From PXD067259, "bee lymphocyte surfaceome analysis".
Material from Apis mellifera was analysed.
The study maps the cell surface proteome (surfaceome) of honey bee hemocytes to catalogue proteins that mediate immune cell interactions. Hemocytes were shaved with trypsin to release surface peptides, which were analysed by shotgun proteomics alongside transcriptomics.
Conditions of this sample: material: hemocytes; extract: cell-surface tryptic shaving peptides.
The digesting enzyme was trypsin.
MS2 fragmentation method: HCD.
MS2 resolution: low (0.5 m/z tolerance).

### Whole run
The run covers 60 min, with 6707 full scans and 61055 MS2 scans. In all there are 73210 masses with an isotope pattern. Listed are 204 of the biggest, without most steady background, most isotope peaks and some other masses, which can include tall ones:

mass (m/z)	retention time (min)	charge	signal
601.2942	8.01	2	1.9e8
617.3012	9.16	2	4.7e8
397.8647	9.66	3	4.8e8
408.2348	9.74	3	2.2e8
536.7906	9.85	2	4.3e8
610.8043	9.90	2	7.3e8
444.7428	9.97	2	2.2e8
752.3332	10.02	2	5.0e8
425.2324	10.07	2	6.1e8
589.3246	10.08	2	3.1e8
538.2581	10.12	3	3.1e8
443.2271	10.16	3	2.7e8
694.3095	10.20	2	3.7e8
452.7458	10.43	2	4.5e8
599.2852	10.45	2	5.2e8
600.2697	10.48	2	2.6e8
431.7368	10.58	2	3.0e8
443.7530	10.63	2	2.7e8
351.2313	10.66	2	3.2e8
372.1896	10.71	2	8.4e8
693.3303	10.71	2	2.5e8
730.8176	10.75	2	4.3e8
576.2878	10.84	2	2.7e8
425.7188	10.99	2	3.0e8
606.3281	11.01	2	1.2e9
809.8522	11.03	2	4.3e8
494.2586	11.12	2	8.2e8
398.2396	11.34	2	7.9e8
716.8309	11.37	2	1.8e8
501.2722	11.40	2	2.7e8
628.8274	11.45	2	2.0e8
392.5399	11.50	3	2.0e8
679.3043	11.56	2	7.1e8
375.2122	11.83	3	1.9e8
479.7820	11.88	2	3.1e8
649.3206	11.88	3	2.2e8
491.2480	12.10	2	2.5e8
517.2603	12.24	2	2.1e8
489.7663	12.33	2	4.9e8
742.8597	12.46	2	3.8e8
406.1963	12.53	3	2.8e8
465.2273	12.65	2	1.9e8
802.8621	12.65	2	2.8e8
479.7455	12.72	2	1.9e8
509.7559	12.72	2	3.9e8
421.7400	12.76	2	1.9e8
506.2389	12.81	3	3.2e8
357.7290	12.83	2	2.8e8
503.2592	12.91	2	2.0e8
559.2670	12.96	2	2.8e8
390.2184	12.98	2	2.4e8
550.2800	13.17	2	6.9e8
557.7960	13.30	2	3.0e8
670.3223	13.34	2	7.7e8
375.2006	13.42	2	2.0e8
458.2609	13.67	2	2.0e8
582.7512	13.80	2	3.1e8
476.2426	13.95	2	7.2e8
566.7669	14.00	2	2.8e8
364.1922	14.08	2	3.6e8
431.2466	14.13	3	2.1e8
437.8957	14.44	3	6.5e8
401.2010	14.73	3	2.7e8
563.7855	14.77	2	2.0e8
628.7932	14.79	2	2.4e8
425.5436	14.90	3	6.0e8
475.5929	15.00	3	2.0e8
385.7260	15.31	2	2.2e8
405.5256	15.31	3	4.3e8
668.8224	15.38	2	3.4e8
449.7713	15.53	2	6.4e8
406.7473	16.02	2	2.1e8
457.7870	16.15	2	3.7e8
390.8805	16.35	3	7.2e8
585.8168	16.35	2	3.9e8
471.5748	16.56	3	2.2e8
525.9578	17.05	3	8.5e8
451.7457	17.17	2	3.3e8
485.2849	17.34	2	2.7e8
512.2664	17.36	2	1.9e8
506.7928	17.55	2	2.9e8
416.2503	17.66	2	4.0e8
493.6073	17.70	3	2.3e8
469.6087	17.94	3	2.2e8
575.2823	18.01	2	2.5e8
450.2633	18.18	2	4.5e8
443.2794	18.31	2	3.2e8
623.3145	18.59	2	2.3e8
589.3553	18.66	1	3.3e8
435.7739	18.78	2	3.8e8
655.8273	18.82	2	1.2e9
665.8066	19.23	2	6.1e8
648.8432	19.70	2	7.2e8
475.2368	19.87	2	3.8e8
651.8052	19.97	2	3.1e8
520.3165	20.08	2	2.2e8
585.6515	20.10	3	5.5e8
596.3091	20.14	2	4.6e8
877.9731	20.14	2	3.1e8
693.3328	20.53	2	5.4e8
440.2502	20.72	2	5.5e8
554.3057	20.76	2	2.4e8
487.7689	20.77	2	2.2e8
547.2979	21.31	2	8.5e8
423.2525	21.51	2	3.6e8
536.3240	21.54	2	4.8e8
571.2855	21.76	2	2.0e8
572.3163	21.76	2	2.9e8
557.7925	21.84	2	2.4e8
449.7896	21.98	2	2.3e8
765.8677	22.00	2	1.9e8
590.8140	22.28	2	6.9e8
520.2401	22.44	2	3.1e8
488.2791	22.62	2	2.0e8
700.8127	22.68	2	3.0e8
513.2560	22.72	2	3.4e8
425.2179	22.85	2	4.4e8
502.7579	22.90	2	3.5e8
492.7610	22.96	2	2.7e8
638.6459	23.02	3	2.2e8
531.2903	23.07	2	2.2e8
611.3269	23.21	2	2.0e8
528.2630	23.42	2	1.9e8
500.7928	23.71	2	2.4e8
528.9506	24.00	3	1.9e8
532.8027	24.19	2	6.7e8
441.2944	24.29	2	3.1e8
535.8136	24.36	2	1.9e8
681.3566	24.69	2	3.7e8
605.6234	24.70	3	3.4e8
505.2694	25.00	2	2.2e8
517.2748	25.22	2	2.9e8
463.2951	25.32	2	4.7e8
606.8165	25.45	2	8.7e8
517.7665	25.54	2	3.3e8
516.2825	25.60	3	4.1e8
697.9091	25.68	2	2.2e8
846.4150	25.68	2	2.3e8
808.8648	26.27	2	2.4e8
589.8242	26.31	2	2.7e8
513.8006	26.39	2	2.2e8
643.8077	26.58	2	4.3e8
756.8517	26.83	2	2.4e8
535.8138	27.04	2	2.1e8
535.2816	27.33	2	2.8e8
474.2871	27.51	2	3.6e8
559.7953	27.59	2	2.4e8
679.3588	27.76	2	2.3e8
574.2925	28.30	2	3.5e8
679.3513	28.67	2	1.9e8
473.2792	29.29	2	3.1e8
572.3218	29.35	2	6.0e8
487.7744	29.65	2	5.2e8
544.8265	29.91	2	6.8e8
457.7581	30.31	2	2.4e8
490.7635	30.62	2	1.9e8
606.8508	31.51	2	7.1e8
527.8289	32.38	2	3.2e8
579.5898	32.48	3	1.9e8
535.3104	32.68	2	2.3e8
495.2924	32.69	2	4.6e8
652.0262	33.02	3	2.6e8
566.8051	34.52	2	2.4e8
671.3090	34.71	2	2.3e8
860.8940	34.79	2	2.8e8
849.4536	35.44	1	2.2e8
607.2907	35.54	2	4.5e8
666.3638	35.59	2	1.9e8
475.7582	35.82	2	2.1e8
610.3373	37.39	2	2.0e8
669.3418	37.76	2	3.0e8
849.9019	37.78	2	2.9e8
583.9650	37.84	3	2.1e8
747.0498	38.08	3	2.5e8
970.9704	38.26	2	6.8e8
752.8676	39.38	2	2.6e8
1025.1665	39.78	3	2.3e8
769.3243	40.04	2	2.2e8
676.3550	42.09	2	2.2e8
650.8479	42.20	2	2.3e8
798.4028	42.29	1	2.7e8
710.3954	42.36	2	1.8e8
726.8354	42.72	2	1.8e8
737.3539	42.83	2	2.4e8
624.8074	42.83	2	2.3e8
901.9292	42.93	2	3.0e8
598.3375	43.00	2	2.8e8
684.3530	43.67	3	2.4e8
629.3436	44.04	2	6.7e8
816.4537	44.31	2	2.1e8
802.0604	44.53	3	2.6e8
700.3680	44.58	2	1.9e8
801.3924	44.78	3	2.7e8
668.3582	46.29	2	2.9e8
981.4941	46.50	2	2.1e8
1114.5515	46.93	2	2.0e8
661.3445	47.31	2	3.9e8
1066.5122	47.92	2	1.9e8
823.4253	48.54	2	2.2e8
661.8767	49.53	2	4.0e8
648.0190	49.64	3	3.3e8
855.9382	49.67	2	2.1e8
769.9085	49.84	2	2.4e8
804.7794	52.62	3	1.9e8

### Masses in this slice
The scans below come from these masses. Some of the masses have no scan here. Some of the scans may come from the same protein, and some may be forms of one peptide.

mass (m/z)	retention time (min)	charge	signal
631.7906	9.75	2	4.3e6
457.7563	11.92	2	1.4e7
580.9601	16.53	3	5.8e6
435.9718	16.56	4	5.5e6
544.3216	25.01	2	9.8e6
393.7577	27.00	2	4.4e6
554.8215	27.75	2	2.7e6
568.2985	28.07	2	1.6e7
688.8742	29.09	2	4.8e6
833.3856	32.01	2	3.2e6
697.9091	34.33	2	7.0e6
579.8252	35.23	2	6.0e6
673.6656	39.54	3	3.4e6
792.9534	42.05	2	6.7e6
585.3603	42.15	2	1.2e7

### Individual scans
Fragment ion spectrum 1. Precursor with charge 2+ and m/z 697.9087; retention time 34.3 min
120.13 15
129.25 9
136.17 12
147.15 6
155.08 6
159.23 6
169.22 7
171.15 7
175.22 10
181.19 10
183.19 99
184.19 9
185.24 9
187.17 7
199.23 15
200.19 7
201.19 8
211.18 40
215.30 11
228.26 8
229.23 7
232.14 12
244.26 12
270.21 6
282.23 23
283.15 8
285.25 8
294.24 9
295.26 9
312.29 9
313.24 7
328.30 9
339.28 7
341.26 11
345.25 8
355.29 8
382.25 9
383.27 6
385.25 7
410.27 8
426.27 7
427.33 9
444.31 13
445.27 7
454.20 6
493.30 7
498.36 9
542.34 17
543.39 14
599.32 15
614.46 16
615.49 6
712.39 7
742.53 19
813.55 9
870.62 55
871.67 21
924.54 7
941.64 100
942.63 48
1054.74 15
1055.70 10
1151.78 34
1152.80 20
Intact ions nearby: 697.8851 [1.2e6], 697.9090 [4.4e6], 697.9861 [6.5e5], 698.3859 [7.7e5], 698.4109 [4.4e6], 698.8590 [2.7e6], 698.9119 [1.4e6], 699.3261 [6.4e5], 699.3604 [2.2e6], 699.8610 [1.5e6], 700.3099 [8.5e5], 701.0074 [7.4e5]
Annotated peaks:
* 175.22 = y_1
* 232.14 = y_2
* 244.26 = b_3
* 328.30 = y_3-NH3
* 341.26 = b_4
* 345.25 = y_3
* 427.33 = y_4-NH3
* 444.31 = y_4
* 454.20 = b_5
* 614.46 = y_6
* 615.49 = y_6+i
* 742.53 = y_7
* 813.55 = y_8
* 870.62 = y_9
* 871.67 = y_9+i
* 924.54 = y_10-NH3
* 941.64 = y_10
* 942.63 = y_10+i
* 1054.74 = y_11
* 1055.70 = y_11+i
* 1151.78 = y_12
* 1152.80 = y_12+i
Likeliest peptide: SGVPIAGAQAVVLGR
Confidence in the match: confident
From: C-1-tetrahydrofolate synthase, cytoplasmic (LOC550749, A0A7M7MGT3)

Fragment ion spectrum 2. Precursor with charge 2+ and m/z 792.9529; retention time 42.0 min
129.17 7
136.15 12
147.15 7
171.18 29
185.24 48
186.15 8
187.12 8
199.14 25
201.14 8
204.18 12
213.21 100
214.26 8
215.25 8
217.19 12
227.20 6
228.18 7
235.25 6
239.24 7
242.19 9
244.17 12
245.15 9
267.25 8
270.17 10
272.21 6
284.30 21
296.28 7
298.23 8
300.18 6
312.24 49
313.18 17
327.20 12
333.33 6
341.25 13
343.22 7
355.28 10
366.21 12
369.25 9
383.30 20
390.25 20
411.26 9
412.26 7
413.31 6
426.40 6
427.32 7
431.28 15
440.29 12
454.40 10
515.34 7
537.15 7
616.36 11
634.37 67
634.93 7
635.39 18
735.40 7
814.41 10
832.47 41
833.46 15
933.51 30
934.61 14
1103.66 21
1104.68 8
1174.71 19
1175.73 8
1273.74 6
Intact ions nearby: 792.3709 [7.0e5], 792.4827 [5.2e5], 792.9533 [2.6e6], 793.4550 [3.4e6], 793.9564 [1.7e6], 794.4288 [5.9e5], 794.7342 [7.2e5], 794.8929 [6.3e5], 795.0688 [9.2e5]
Annotated peaks:
* 129.17 = y_1-H2O
* 147.15 = y_1
* 185.24 = a_2
* 204.18 = y_2
* 213.21 = b_2
* 284.30 = a_3
* 312.24 = b_3
* 333.33 = y_3
* 383.30 = a_4
* 390.25 = y_4
* 411.26 = b_4
* 454.40 = a_5
* 616.36 = y_6-H2O
* 634.37 = y_6
* 735.40 = y_7
* 814.41 = y_8-H2O
* 832.47 = y_8
* 833.46 = y_8+i
* 933.51 = y_9
* 934.61 = y_9+i
* 1103.66 = y_11
* 1104.68 = y_11+i
* 1174.71 = y_12
* 1175.73 = y_12+i
* 1273.74 = y_13
Likeliest peptide: LVVVAGITPTPFGEGK
Confidence in the match: confident
From: C-1-tetrahydrofolate synthase, cytoplasmic (LOC550749, A0A7M7MGT3)

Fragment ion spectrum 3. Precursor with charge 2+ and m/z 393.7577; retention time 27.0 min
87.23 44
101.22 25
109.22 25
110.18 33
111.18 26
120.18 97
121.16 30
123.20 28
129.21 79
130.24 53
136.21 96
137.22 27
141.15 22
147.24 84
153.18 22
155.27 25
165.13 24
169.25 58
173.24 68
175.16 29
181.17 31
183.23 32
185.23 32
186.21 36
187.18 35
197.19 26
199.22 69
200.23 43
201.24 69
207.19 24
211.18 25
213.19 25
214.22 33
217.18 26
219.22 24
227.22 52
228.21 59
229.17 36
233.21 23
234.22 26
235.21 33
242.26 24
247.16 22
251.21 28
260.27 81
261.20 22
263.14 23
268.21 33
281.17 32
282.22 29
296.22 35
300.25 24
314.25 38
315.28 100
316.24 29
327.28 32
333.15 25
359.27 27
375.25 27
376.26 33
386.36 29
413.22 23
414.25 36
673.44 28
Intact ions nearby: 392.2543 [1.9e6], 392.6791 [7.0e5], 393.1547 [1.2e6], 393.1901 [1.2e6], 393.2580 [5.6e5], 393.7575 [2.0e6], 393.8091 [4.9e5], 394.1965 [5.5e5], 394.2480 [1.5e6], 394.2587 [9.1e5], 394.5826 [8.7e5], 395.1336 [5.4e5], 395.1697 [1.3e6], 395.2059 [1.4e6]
Annotated peaks:
* 129.21 = y_1-H2O
* 147.24 = y_1
* 173.24 = a_2
* 183.23 = b_2-H2O
* 201.24 = b_2
* 242.26 = y_2-H2O
* 260.27 = y_2
* 296.22 = b_3-H2O
* 314.25 = b_3
* 359.27 = y_3
* 673.44 = y_6
Likeliest peptide: ISINVIK
Confidence in the match: possible
Runners-up: ISLNVLK, possible
The I/L forms fit the peaks equally well.
From: C-1-tetrahydrofolate synthase, cytoplasmic (LOC550749, A0A7M7MGT3)

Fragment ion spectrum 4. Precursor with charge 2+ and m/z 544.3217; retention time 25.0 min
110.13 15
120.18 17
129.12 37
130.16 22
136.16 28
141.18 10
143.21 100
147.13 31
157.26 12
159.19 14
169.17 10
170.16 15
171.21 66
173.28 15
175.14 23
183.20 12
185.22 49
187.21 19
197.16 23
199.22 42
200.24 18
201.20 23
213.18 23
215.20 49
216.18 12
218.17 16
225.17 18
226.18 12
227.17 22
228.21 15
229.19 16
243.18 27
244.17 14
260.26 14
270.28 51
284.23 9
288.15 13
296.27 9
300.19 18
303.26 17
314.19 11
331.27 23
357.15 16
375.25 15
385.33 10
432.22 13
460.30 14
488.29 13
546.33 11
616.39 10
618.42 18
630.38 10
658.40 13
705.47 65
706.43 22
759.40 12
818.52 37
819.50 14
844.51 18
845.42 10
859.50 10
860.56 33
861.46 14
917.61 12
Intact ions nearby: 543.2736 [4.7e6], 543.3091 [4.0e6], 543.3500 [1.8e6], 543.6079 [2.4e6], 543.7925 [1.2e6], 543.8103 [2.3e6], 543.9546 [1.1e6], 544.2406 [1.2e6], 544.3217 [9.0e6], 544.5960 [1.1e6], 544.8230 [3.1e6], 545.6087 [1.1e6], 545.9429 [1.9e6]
Annotated peaks:
* 129.12 = y_1-H2O
* 143.21 = a_2
* 147.13 = y_1
* 171.21 = b_2
* 201.20 = y_2-NH3
* 218.17 = y_2
* 270.28 = b_3
* 331.27 = y_3
* 460.30 = y_4
* 618.42 = y_6
* 705.47 = y_7
* 706.43 = y_7+i
* 818.52 = y_8
* 819.50 = y_8+i
* 917.61 = y_9
Likeliest peptide: GIVLSGTELAK
Confidence in the match: confident
From: C-1-tetrahydrofolate synthase, cytoplasmic (LOC550749, A0A7M7MGT3)

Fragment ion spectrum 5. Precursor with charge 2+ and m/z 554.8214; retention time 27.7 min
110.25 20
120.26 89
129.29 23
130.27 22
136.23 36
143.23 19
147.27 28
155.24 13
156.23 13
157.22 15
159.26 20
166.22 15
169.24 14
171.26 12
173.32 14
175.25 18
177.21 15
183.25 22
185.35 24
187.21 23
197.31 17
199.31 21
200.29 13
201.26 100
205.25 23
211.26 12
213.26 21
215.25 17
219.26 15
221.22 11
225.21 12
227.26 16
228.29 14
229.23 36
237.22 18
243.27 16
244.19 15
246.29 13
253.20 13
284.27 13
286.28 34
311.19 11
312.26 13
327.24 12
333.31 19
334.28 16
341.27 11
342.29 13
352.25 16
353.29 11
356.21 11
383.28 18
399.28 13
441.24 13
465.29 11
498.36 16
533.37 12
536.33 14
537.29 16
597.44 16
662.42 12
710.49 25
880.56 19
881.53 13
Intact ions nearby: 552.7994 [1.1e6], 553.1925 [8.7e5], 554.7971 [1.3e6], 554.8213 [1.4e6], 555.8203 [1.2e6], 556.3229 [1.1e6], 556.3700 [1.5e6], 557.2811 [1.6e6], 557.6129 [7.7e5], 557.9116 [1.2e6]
Annotated peaks:
* 110.25 = H immonium
* 147.27 = y_1
* 201.26 = a_2
* 211.26 = b_2-H2O
* 229.23 = b_2
* 246.29 = y_2
* 286.28 = b_3
* 383.28 = y_3
* 399.28 = b_4
* 498.36 = y_4
* 597.44 = y_5
* 710.49 = y_6
* 880.56 = y_8
* 881.53 = y_8+i
Likeliest peptide: DIGIIVDHVK
Confidence in the match: confident
From: C-1-tetrahydrofolate synthase, cytoplasmic (LOC550749, A0A7M7MGT3)

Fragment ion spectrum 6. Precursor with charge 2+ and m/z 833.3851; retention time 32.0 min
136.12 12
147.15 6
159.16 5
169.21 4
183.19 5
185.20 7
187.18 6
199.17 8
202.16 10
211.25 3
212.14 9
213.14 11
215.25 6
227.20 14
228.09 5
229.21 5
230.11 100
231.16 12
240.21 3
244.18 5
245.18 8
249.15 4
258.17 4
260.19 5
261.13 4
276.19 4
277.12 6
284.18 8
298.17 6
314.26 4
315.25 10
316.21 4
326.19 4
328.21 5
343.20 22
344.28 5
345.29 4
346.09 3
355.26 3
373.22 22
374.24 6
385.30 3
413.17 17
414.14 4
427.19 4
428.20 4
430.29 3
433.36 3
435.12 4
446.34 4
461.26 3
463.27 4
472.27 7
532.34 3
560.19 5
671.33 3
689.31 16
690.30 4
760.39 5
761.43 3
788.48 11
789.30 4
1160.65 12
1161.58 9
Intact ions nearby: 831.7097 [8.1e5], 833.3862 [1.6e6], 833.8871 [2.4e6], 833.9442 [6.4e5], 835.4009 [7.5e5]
Annotated peaks:
* 136.12 = Y immonium
* 147.15 = y_1
* 202.16 = a_2
* 212.14 = b_2-H2O
* 213.14 = b_2-NH3
* 230.11 = b_2
* 258.17 = y_2-H2O
* 276.19 = y_2
* 315.25 = a_3
* 326.19 = b_3-NH3
* 343.20 = b_3
* 355.26 = y_3-H2O
* 373.22 = y_3
* 374.24 = y_3+i
* 472.27 = y_4
* 532.34 = y_9²⁺
* 1160.65 = y_10
* 1161.58 = y_10+i
Likeliest peptide: DNLYPEGEFEVPEK
Confidence in the match: confident
From: Titin isoform X1 (LOC408677, A0A7M7GXZ5)

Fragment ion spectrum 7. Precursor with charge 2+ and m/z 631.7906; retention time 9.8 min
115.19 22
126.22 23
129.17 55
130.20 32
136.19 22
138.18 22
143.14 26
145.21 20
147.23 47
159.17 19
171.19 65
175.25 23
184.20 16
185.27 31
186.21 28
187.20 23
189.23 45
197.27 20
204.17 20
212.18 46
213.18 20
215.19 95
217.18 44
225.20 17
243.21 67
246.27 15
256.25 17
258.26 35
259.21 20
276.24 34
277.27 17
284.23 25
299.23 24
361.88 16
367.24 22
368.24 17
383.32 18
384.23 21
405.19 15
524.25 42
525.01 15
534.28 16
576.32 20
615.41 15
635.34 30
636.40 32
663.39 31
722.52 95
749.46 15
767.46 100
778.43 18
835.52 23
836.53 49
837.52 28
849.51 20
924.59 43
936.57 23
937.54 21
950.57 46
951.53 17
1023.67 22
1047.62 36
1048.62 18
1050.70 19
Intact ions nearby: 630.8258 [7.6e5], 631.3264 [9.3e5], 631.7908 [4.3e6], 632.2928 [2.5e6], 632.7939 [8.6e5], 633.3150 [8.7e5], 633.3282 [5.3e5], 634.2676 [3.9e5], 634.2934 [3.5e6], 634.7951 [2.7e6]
Annotated peaks:
* 129.17 = y_1-H2O
* 147.23 = y_1
* 189.23 = a_2
* 217.18 = b_2
* 276.24 = y_2
* 405.19 = y_3
* 534.28 = y_4
* 635.34 = y_5
* 835.52 = y_7
Likeliest peptide: TDPNSLTEEEK
Confidence in the match: probable
From: C-1-tetrahydrofolate synthase, cytoplasmic (LOC550749, A0A7M7MGT3)

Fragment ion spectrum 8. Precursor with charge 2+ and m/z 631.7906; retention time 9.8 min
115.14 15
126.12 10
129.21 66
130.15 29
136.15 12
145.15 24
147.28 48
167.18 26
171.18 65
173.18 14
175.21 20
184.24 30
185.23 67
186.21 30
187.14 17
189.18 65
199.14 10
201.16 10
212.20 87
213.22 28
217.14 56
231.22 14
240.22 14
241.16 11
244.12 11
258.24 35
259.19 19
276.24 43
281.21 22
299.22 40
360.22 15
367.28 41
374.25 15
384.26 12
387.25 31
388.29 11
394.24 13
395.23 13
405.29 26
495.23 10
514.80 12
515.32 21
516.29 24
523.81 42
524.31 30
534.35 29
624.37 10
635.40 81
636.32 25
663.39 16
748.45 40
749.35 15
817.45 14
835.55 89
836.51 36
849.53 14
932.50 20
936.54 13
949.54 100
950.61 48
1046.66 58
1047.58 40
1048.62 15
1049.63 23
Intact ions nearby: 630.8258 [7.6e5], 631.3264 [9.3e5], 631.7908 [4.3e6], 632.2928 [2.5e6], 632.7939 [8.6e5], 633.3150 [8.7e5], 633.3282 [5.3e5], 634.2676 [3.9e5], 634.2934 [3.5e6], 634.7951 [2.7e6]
The same precursor as scan 7 and at about the same time. Recurring here: that scan's b_2, y_1, y_2, y_3, y_4, y_5 and y_7.
Annotated peaks:
* 129.21 = y_1-H2O
* 147.28 = y_1
* 189.18 = a_2
* 199.14 = b_2-H2O
* 217.14 = b_2
* 276.24 = y_2
* 405.29 = y_3
* 515.32 = b_5
* 516.29 = y_4-H2O
* 523.81 = y_9²⁺
* 534.35 = y_4
* 635.40 = y_5
* 636.32 = y_5+i
* 748.45 = y_6
* 749.35 = y_6+i
* 817.45 = y_7-H2O
* 835.55 = y_7
* 836.51 = y_7+i
* 932.50 = y_8-NH3
* 949.54 = y_8
* 950.61 = y_8+i
* 1046.66 = y_9
* 1047.58 = y_9+i
Likeliest peptide: TDPNSLTEEEK
Confidence in the match: confident
From: C-1-tetrahydrofolate synthase, cytoplasmic (LOC550749, A0A7M7MGT3)

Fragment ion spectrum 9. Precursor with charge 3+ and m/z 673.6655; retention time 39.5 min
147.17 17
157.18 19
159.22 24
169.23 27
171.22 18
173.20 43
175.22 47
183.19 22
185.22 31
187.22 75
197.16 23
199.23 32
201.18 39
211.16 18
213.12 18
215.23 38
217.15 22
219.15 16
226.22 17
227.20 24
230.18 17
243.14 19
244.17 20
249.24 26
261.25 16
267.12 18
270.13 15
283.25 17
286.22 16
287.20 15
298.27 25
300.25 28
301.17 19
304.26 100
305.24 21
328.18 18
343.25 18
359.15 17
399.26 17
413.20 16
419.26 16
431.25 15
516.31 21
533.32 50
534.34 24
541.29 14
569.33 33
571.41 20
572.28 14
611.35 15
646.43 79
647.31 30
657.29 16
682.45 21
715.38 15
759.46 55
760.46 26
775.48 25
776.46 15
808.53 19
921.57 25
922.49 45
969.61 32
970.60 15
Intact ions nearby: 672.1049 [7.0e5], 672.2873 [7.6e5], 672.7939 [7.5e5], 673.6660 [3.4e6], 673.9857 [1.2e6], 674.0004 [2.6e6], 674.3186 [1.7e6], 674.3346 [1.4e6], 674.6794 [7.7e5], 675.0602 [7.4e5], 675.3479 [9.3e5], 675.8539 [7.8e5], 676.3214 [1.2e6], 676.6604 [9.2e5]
Annotated peaks: no assignments
Likeliest peptide: unknown

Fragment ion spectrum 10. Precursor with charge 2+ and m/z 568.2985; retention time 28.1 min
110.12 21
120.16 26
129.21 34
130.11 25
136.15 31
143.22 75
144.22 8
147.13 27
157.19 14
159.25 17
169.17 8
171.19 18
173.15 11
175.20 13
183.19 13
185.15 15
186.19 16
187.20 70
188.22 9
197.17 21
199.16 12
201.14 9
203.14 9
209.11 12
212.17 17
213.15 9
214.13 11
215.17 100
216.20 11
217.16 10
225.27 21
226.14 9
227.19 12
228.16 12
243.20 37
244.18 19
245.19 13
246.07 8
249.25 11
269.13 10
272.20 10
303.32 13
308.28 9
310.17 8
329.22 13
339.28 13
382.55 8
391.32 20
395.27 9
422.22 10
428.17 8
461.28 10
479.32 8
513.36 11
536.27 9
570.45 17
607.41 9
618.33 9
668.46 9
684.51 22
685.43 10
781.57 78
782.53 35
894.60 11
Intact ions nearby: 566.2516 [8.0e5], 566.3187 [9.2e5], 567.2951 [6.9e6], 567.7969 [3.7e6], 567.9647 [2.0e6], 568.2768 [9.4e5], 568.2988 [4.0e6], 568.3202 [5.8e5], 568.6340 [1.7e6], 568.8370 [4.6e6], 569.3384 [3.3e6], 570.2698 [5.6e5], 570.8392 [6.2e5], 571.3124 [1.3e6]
Annotated peaks: no assignments
Likeliest peptide: not identified

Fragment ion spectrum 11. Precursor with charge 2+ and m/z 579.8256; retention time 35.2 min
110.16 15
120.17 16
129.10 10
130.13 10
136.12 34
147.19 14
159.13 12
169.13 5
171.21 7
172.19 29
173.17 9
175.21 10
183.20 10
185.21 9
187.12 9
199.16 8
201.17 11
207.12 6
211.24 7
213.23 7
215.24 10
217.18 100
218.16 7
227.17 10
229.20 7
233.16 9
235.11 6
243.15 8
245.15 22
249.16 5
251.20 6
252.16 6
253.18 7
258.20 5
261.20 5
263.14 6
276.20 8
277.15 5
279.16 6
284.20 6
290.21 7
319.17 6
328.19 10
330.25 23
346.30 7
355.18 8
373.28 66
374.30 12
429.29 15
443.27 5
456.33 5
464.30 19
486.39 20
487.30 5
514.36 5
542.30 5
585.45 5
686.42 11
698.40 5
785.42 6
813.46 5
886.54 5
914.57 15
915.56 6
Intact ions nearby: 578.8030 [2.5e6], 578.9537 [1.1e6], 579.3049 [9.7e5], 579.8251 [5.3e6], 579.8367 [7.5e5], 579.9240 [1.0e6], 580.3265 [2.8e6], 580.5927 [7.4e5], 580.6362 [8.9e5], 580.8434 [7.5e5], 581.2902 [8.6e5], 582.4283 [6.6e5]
Annotated peaks:
* 129.10 = y_1-H2O
* 130.13 = y_1-NH3
* 147.19 = y_1
* 217.18 = a_2
* 227.17 = b_2-H2O
* 245.15 = b_2
* 258.20 = y_2-H2O
* 276.20 = y_2
* 328.19 = b_3-H2O
* 346.30 = b_3
* 355.18 = y_3-H2O
* 373.28 = y_3
* 374.30 = y_3+i
* 443.27 = b_4-H2O
* 486.39 = y_4
* 487.30 = y_4+i
* 514.36 = y_9²⁺
* 585.45 = y_5
* 813.46 = y_7
* 914.57 = y_8
* 915.56 = y_8+i
Likeliest peptide: MITDLVLPEK
Confidence in the match: confident
From: C-1-tetrahydrofolate synthase, cytoplasmic (LOC550749, A0A7M7MGT3)

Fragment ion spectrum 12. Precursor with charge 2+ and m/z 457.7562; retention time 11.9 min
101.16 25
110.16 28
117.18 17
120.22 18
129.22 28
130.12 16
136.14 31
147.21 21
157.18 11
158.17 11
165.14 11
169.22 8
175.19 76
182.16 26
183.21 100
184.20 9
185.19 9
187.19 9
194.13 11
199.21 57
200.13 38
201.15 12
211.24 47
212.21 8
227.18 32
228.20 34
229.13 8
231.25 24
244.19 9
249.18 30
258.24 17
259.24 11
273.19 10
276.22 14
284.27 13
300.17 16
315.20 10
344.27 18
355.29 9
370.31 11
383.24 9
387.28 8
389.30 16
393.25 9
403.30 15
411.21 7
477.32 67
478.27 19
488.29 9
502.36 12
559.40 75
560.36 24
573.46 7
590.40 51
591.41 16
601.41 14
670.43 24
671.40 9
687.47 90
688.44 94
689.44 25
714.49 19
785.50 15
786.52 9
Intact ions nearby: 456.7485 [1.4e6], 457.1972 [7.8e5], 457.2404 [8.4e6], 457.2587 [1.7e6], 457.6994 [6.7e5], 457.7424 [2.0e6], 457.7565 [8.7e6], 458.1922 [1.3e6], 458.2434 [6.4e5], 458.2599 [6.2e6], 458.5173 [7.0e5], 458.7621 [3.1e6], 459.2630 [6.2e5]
Annotated peaks: no assignments
Likeliest peptide: unidentified

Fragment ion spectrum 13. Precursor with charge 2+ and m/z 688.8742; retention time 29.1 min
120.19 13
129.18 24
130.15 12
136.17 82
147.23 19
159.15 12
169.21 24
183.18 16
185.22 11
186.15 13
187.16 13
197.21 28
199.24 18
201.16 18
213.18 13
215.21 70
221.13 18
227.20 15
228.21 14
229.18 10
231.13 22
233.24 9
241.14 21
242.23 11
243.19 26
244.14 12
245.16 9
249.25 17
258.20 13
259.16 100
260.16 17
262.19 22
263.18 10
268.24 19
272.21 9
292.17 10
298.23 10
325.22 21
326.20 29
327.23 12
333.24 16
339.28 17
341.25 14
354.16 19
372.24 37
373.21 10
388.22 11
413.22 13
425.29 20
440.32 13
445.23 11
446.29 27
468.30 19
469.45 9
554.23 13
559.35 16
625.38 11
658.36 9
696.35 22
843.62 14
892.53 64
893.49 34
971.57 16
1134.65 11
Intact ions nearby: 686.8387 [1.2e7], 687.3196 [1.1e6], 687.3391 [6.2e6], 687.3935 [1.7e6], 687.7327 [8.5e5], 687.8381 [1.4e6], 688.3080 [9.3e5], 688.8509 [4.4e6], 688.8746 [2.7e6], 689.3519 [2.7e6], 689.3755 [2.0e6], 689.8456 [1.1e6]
Annotated peaks:
* 129.18 = y_1-H2O
* 136.17 = Y immonium
* 147.23 = y_1
* 215.21 = a_2
* 243.19 = b_2
* 262.19 = y_2
* 333.24 = y_3
* 388.22 = b_3-H2O
* 445.23 = b_4-H2O
* 446.29 = y_4
* 559.35 = y_5
* 658.36 = y_6
* 843.62 = y_8
* 971.57 = y_10
* 1134.65 = y_11
Likeliest peptide: EIYGAGQVILADK
Confidence in the match: confident
From: C-1-tetrahydrofolate synthase, cytoplasmic (LOC550749, A0A7M7MGT3)

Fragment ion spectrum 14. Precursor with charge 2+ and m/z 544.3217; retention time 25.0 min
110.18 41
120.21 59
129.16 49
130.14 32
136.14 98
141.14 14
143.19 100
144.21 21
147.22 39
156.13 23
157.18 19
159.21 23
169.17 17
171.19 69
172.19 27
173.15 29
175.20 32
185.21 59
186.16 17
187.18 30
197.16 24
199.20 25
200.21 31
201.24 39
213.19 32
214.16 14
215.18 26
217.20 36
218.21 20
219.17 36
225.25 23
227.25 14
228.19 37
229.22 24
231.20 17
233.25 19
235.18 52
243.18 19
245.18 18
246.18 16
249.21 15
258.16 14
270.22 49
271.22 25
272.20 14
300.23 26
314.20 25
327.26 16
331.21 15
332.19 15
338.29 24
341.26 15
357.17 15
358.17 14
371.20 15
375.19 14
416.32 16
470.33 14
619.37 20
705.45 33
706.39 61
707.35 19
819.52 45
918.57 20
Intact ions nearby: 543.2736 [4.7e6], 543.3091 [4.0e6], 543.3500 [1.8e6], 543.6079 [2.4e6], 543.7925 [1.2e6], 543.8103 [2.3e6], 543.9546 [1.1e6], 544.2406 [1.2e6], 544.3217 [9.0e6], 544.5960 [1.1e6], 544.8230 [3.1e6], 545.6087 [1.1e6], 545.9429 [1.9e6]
The same precursor as scan 4 and at about the same time. Shared peaks include scan 4's b_2, b_3, y_1, y_3 and y_7.
Annotated peaks:
* 129.16 = y_1-H2O
* 143.19 = a_2
* 147.22 = y_1
* 171.19 = b_2
* 200.21 = y_2-H2O
* 270.22 = b_3
* 314.20 = y_3-NH3
* 331.21 = y_3
* 470.33 = b_5
* 705.45 = y_7
Likeliest peptide: GIVLSGTELAK
Confidence in the match: confident
From: C-1-tetrahydrofolate synthase, cytoplasmic (LOC550749, A0A7M7MGT3)

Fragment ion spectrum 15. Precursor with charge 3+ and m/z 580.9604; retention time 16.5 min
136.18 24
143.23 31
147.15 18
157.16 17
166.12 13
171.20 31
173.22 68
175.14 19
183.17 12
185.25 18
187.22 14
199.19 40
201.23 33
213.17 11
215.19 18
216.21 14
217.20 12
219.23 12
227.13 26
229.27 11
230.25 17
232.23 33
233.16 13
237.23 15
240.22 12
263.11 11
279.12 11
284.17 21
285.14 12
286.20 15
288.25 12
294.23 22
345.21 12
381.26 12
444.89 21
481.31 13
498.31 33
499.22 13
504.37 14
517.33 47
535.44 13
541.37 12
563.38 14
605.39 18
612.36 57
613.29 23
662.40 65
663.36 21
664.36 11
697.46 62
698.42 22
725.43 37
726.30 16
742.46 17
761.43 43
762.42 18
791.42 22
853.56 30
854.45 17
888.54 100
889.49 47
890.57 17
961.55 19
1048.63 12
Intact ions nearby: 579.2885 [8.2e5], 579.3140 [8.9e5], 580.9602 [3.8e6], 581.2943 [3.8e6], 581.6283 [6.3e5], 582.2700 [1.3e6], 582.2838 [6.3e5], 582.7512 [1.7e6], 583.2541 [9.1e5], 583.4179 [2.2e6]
Annotated peaks:
* 157.16 = y_1-H2O
* 175.14 = y_1
* 215.19 = y_2-NH3
* 232.23 = y_2
* 237.23 = b_2-NH3
* 444.89 = y_8²⁺
* 481.31 = b_4-NH3
* 498.31 = b_4
* 499.22 = b_4+i
* 605.39 = y_5
* 612.36 = b_5
* 613.29 = b_5+i
* 662.40 = y_6
* 663.36 = y_6+i
* 697.46 = a_6
* 725.43 = b_6
* 726.30 = b_6+i
* 791.42 = y_7
* 853.56 = b_7
* 854.45 = b_7+i
* 888.54 = y_8
* 889.49 = y_8+i
Likeliest peptide: RPEDNLKPEGPFEGR
Confidence in the match: confident
From: Titin isoform X1 (LOC408677, A0A7M7GXZ5)

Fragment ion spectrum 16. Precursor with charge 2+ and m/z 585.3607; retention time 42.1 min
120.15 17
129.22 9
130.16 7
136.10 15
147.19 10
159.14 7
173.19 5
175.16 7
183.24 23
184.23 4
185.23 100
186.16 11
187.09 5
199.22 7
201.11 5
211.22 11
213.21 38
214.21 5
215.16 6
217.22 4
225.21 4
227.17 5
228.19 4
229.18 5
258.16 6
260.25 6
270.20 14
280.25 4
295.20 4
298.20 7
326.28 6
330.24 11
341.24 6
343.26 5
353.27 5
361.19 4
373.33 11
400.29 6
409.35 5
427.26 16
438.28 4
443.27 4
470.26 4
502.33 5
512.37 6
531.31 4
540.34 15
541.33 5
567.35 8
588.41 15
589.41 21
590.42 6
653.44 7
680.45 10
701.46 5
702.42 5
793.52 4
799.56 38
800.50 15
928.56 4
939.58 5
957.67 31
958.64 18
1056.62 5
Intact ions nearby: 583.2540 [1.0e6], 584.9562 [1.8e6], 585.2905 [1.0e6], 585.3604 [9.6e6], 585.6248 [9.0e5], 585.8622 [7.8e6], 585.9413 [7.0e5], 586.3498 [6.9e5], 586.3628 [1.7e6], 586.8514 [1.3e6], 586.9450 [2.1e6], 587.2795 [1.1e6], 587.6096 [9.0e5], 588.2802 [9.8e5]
Annotated peaks:
* 129.22 = y_1-H2O
* 147.19 = y_1
* 185.23 = a_2
* 213.21 = b_2
* 260.25 = y_2
* 270.20 = b_3
* 295.20 = y_5²⁺
* 343.26 = a_4
* 353.27 = b_4-H2O
* 373.33 = y_3
* 400.29 = y_7²⁺
* 502.33 = y_4
* 589.41 = y_5
* 590.42 = y_5+i
* 702.42 = y_6
* 799.56 = y_7
* 800.50 = y_7+i
* 939.58 = y_9-H2O
* 957.67 = y_9
* 958.64 = y_9+i
* 1056.62 = y_10
Likeliest peptide: IVGTPISELLK
Confidence in the match: confident
From: C-1-tetrahydrofolate synthase, cytoplasmic (LOC550749, A0A7M7MGT3)

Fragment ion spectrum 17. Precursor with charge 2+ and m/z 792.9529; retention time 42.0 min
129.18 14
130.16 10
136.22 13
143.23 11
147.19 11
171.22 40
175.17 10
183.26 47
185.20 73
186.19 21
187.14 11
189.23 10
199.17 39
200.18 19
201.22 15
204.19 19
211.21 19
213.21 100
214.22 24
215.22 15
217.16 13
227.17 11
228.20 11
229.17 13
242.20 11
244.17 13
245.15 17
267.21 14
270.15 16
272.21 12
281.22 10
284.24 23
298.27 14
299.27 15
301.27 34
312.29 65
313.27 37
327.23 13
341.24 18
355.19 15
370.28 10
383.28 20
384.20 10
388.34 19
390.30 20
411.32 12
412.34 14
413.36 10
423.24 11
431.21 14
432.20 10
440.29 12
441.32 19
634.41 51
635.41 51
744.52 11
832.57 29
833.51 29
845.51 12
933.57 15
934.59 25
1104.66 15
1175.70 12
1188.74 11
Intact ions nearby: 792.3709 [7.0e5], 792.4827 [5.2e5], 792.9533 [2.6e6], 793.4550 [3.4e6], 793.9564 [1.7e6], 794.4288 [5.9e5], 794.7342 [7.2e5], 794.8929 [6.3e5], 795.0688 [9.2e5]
The same precursor as scan 2 and at about the same time. The peaks in common include scan 2's b_2, b_3, b_4, y_1, y_2, y_4, y_6 and y_9.
Annotated peaks:
* 129.18 = y_1-H2O
* 147.19 = y_1
* 185.20 = a_2
* 204.19 = y_2
* 213.21 = b_2
* 284.24 = a_3
* 312.29 = b_3
* 383.28 = a_4
* 390.30 = y_4
* 411.32 = b_4
* 634.41 = y_6
* 832.57 = y_8 or b_9-H2O
* 933.57 = y_9
Likeliest peptide: LVVVAGITPTPFGEGK
Confidence in the match: confident
From: C-1-tetrahydrofolate synthase, cytoplasmic (LOC550749, A0A7M7MGT3)

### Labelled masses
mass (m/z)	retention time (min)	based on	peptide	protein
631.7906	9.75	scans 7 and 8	TDPNSLTEEEK	C-1-tetrahydrofolate synthase, cytoplasmic (A0A7M7MGT3)
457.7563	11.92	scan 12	not assigned	-
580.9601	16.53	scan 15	RPEDNLKPEGPFEGR	Titin isoform X1 (A0A7M7GXZ5)
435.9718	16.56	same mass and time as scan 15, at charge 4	RPEDNLKPEGPFEGR	Titin isoform X1 (A0A7M7GXZ5)
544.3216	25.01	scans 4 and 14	GIVLSGTELAK	C-1-tetrahydrofolate synthase, cytoplasmic (A0A7M7MGT3)
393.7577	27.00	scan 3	ISINVIK (I or L uncertain)	C-1-tetrahydrofolate synthase, cytoplasmic (A0A7M7MGT3)
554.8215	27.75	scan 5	DIGIIVDHVK	C-1-tetrahydrofolate synthase, cytoplasmic (A0A7M7MGT3)
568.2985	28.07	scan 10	not assigned	-
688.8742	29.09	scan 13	EIYGAGQVILADK	C-1-tetrahydrofolate synthase, cytoplasmic (A0A7M7MGT3)
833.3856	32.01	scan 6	DNLYPEGEFEVPEK	Titin isoform X1 (A0A7M7GXZ5)
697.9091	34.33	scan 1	SGVPIAGAQAVVLGR	C-1-tetrahydrofolate synthase, cytoplasmic (A0A7M7MGT3)
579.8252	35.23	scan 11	MITDLVLPEK	C-1-tetrahydrofolate synthase, cytoplasmic (A0A7M7MGT3)
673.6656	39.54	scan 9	not assigned	-
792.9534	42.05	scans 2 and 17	LVVVAGITPTPFGEGK	C-1-tetrahydrofolate synthase, cytoplasmic (A0A7M7MGT3)
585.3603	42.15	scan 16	IVGTPISELLK	C-1-tetrahydrofolate synthase, cytoplasmic (A0A7M7MGT3)

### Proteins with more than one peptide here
- Scans 1, 2, 3, 4, 5, 7, 8, 11, 13, 14, 16 and 17: 9 peptides of C-1-tetrahydrofolate synthase, cytoplasmic (LOC550749, A0A7M7MGT3). These scans cover residues 7-17, 65-74, 116-125, 161-175, 178-188, 357-363, 373-388, 507-517 and 834-846 of its 937 residues.
- Scans 6 and 15: 2 peptides of Titin isoform X1 (LOC408677, A0A7M7GXZ5). These scans cover residues 1399-1413 and 2873-2886 of its 4479 residues.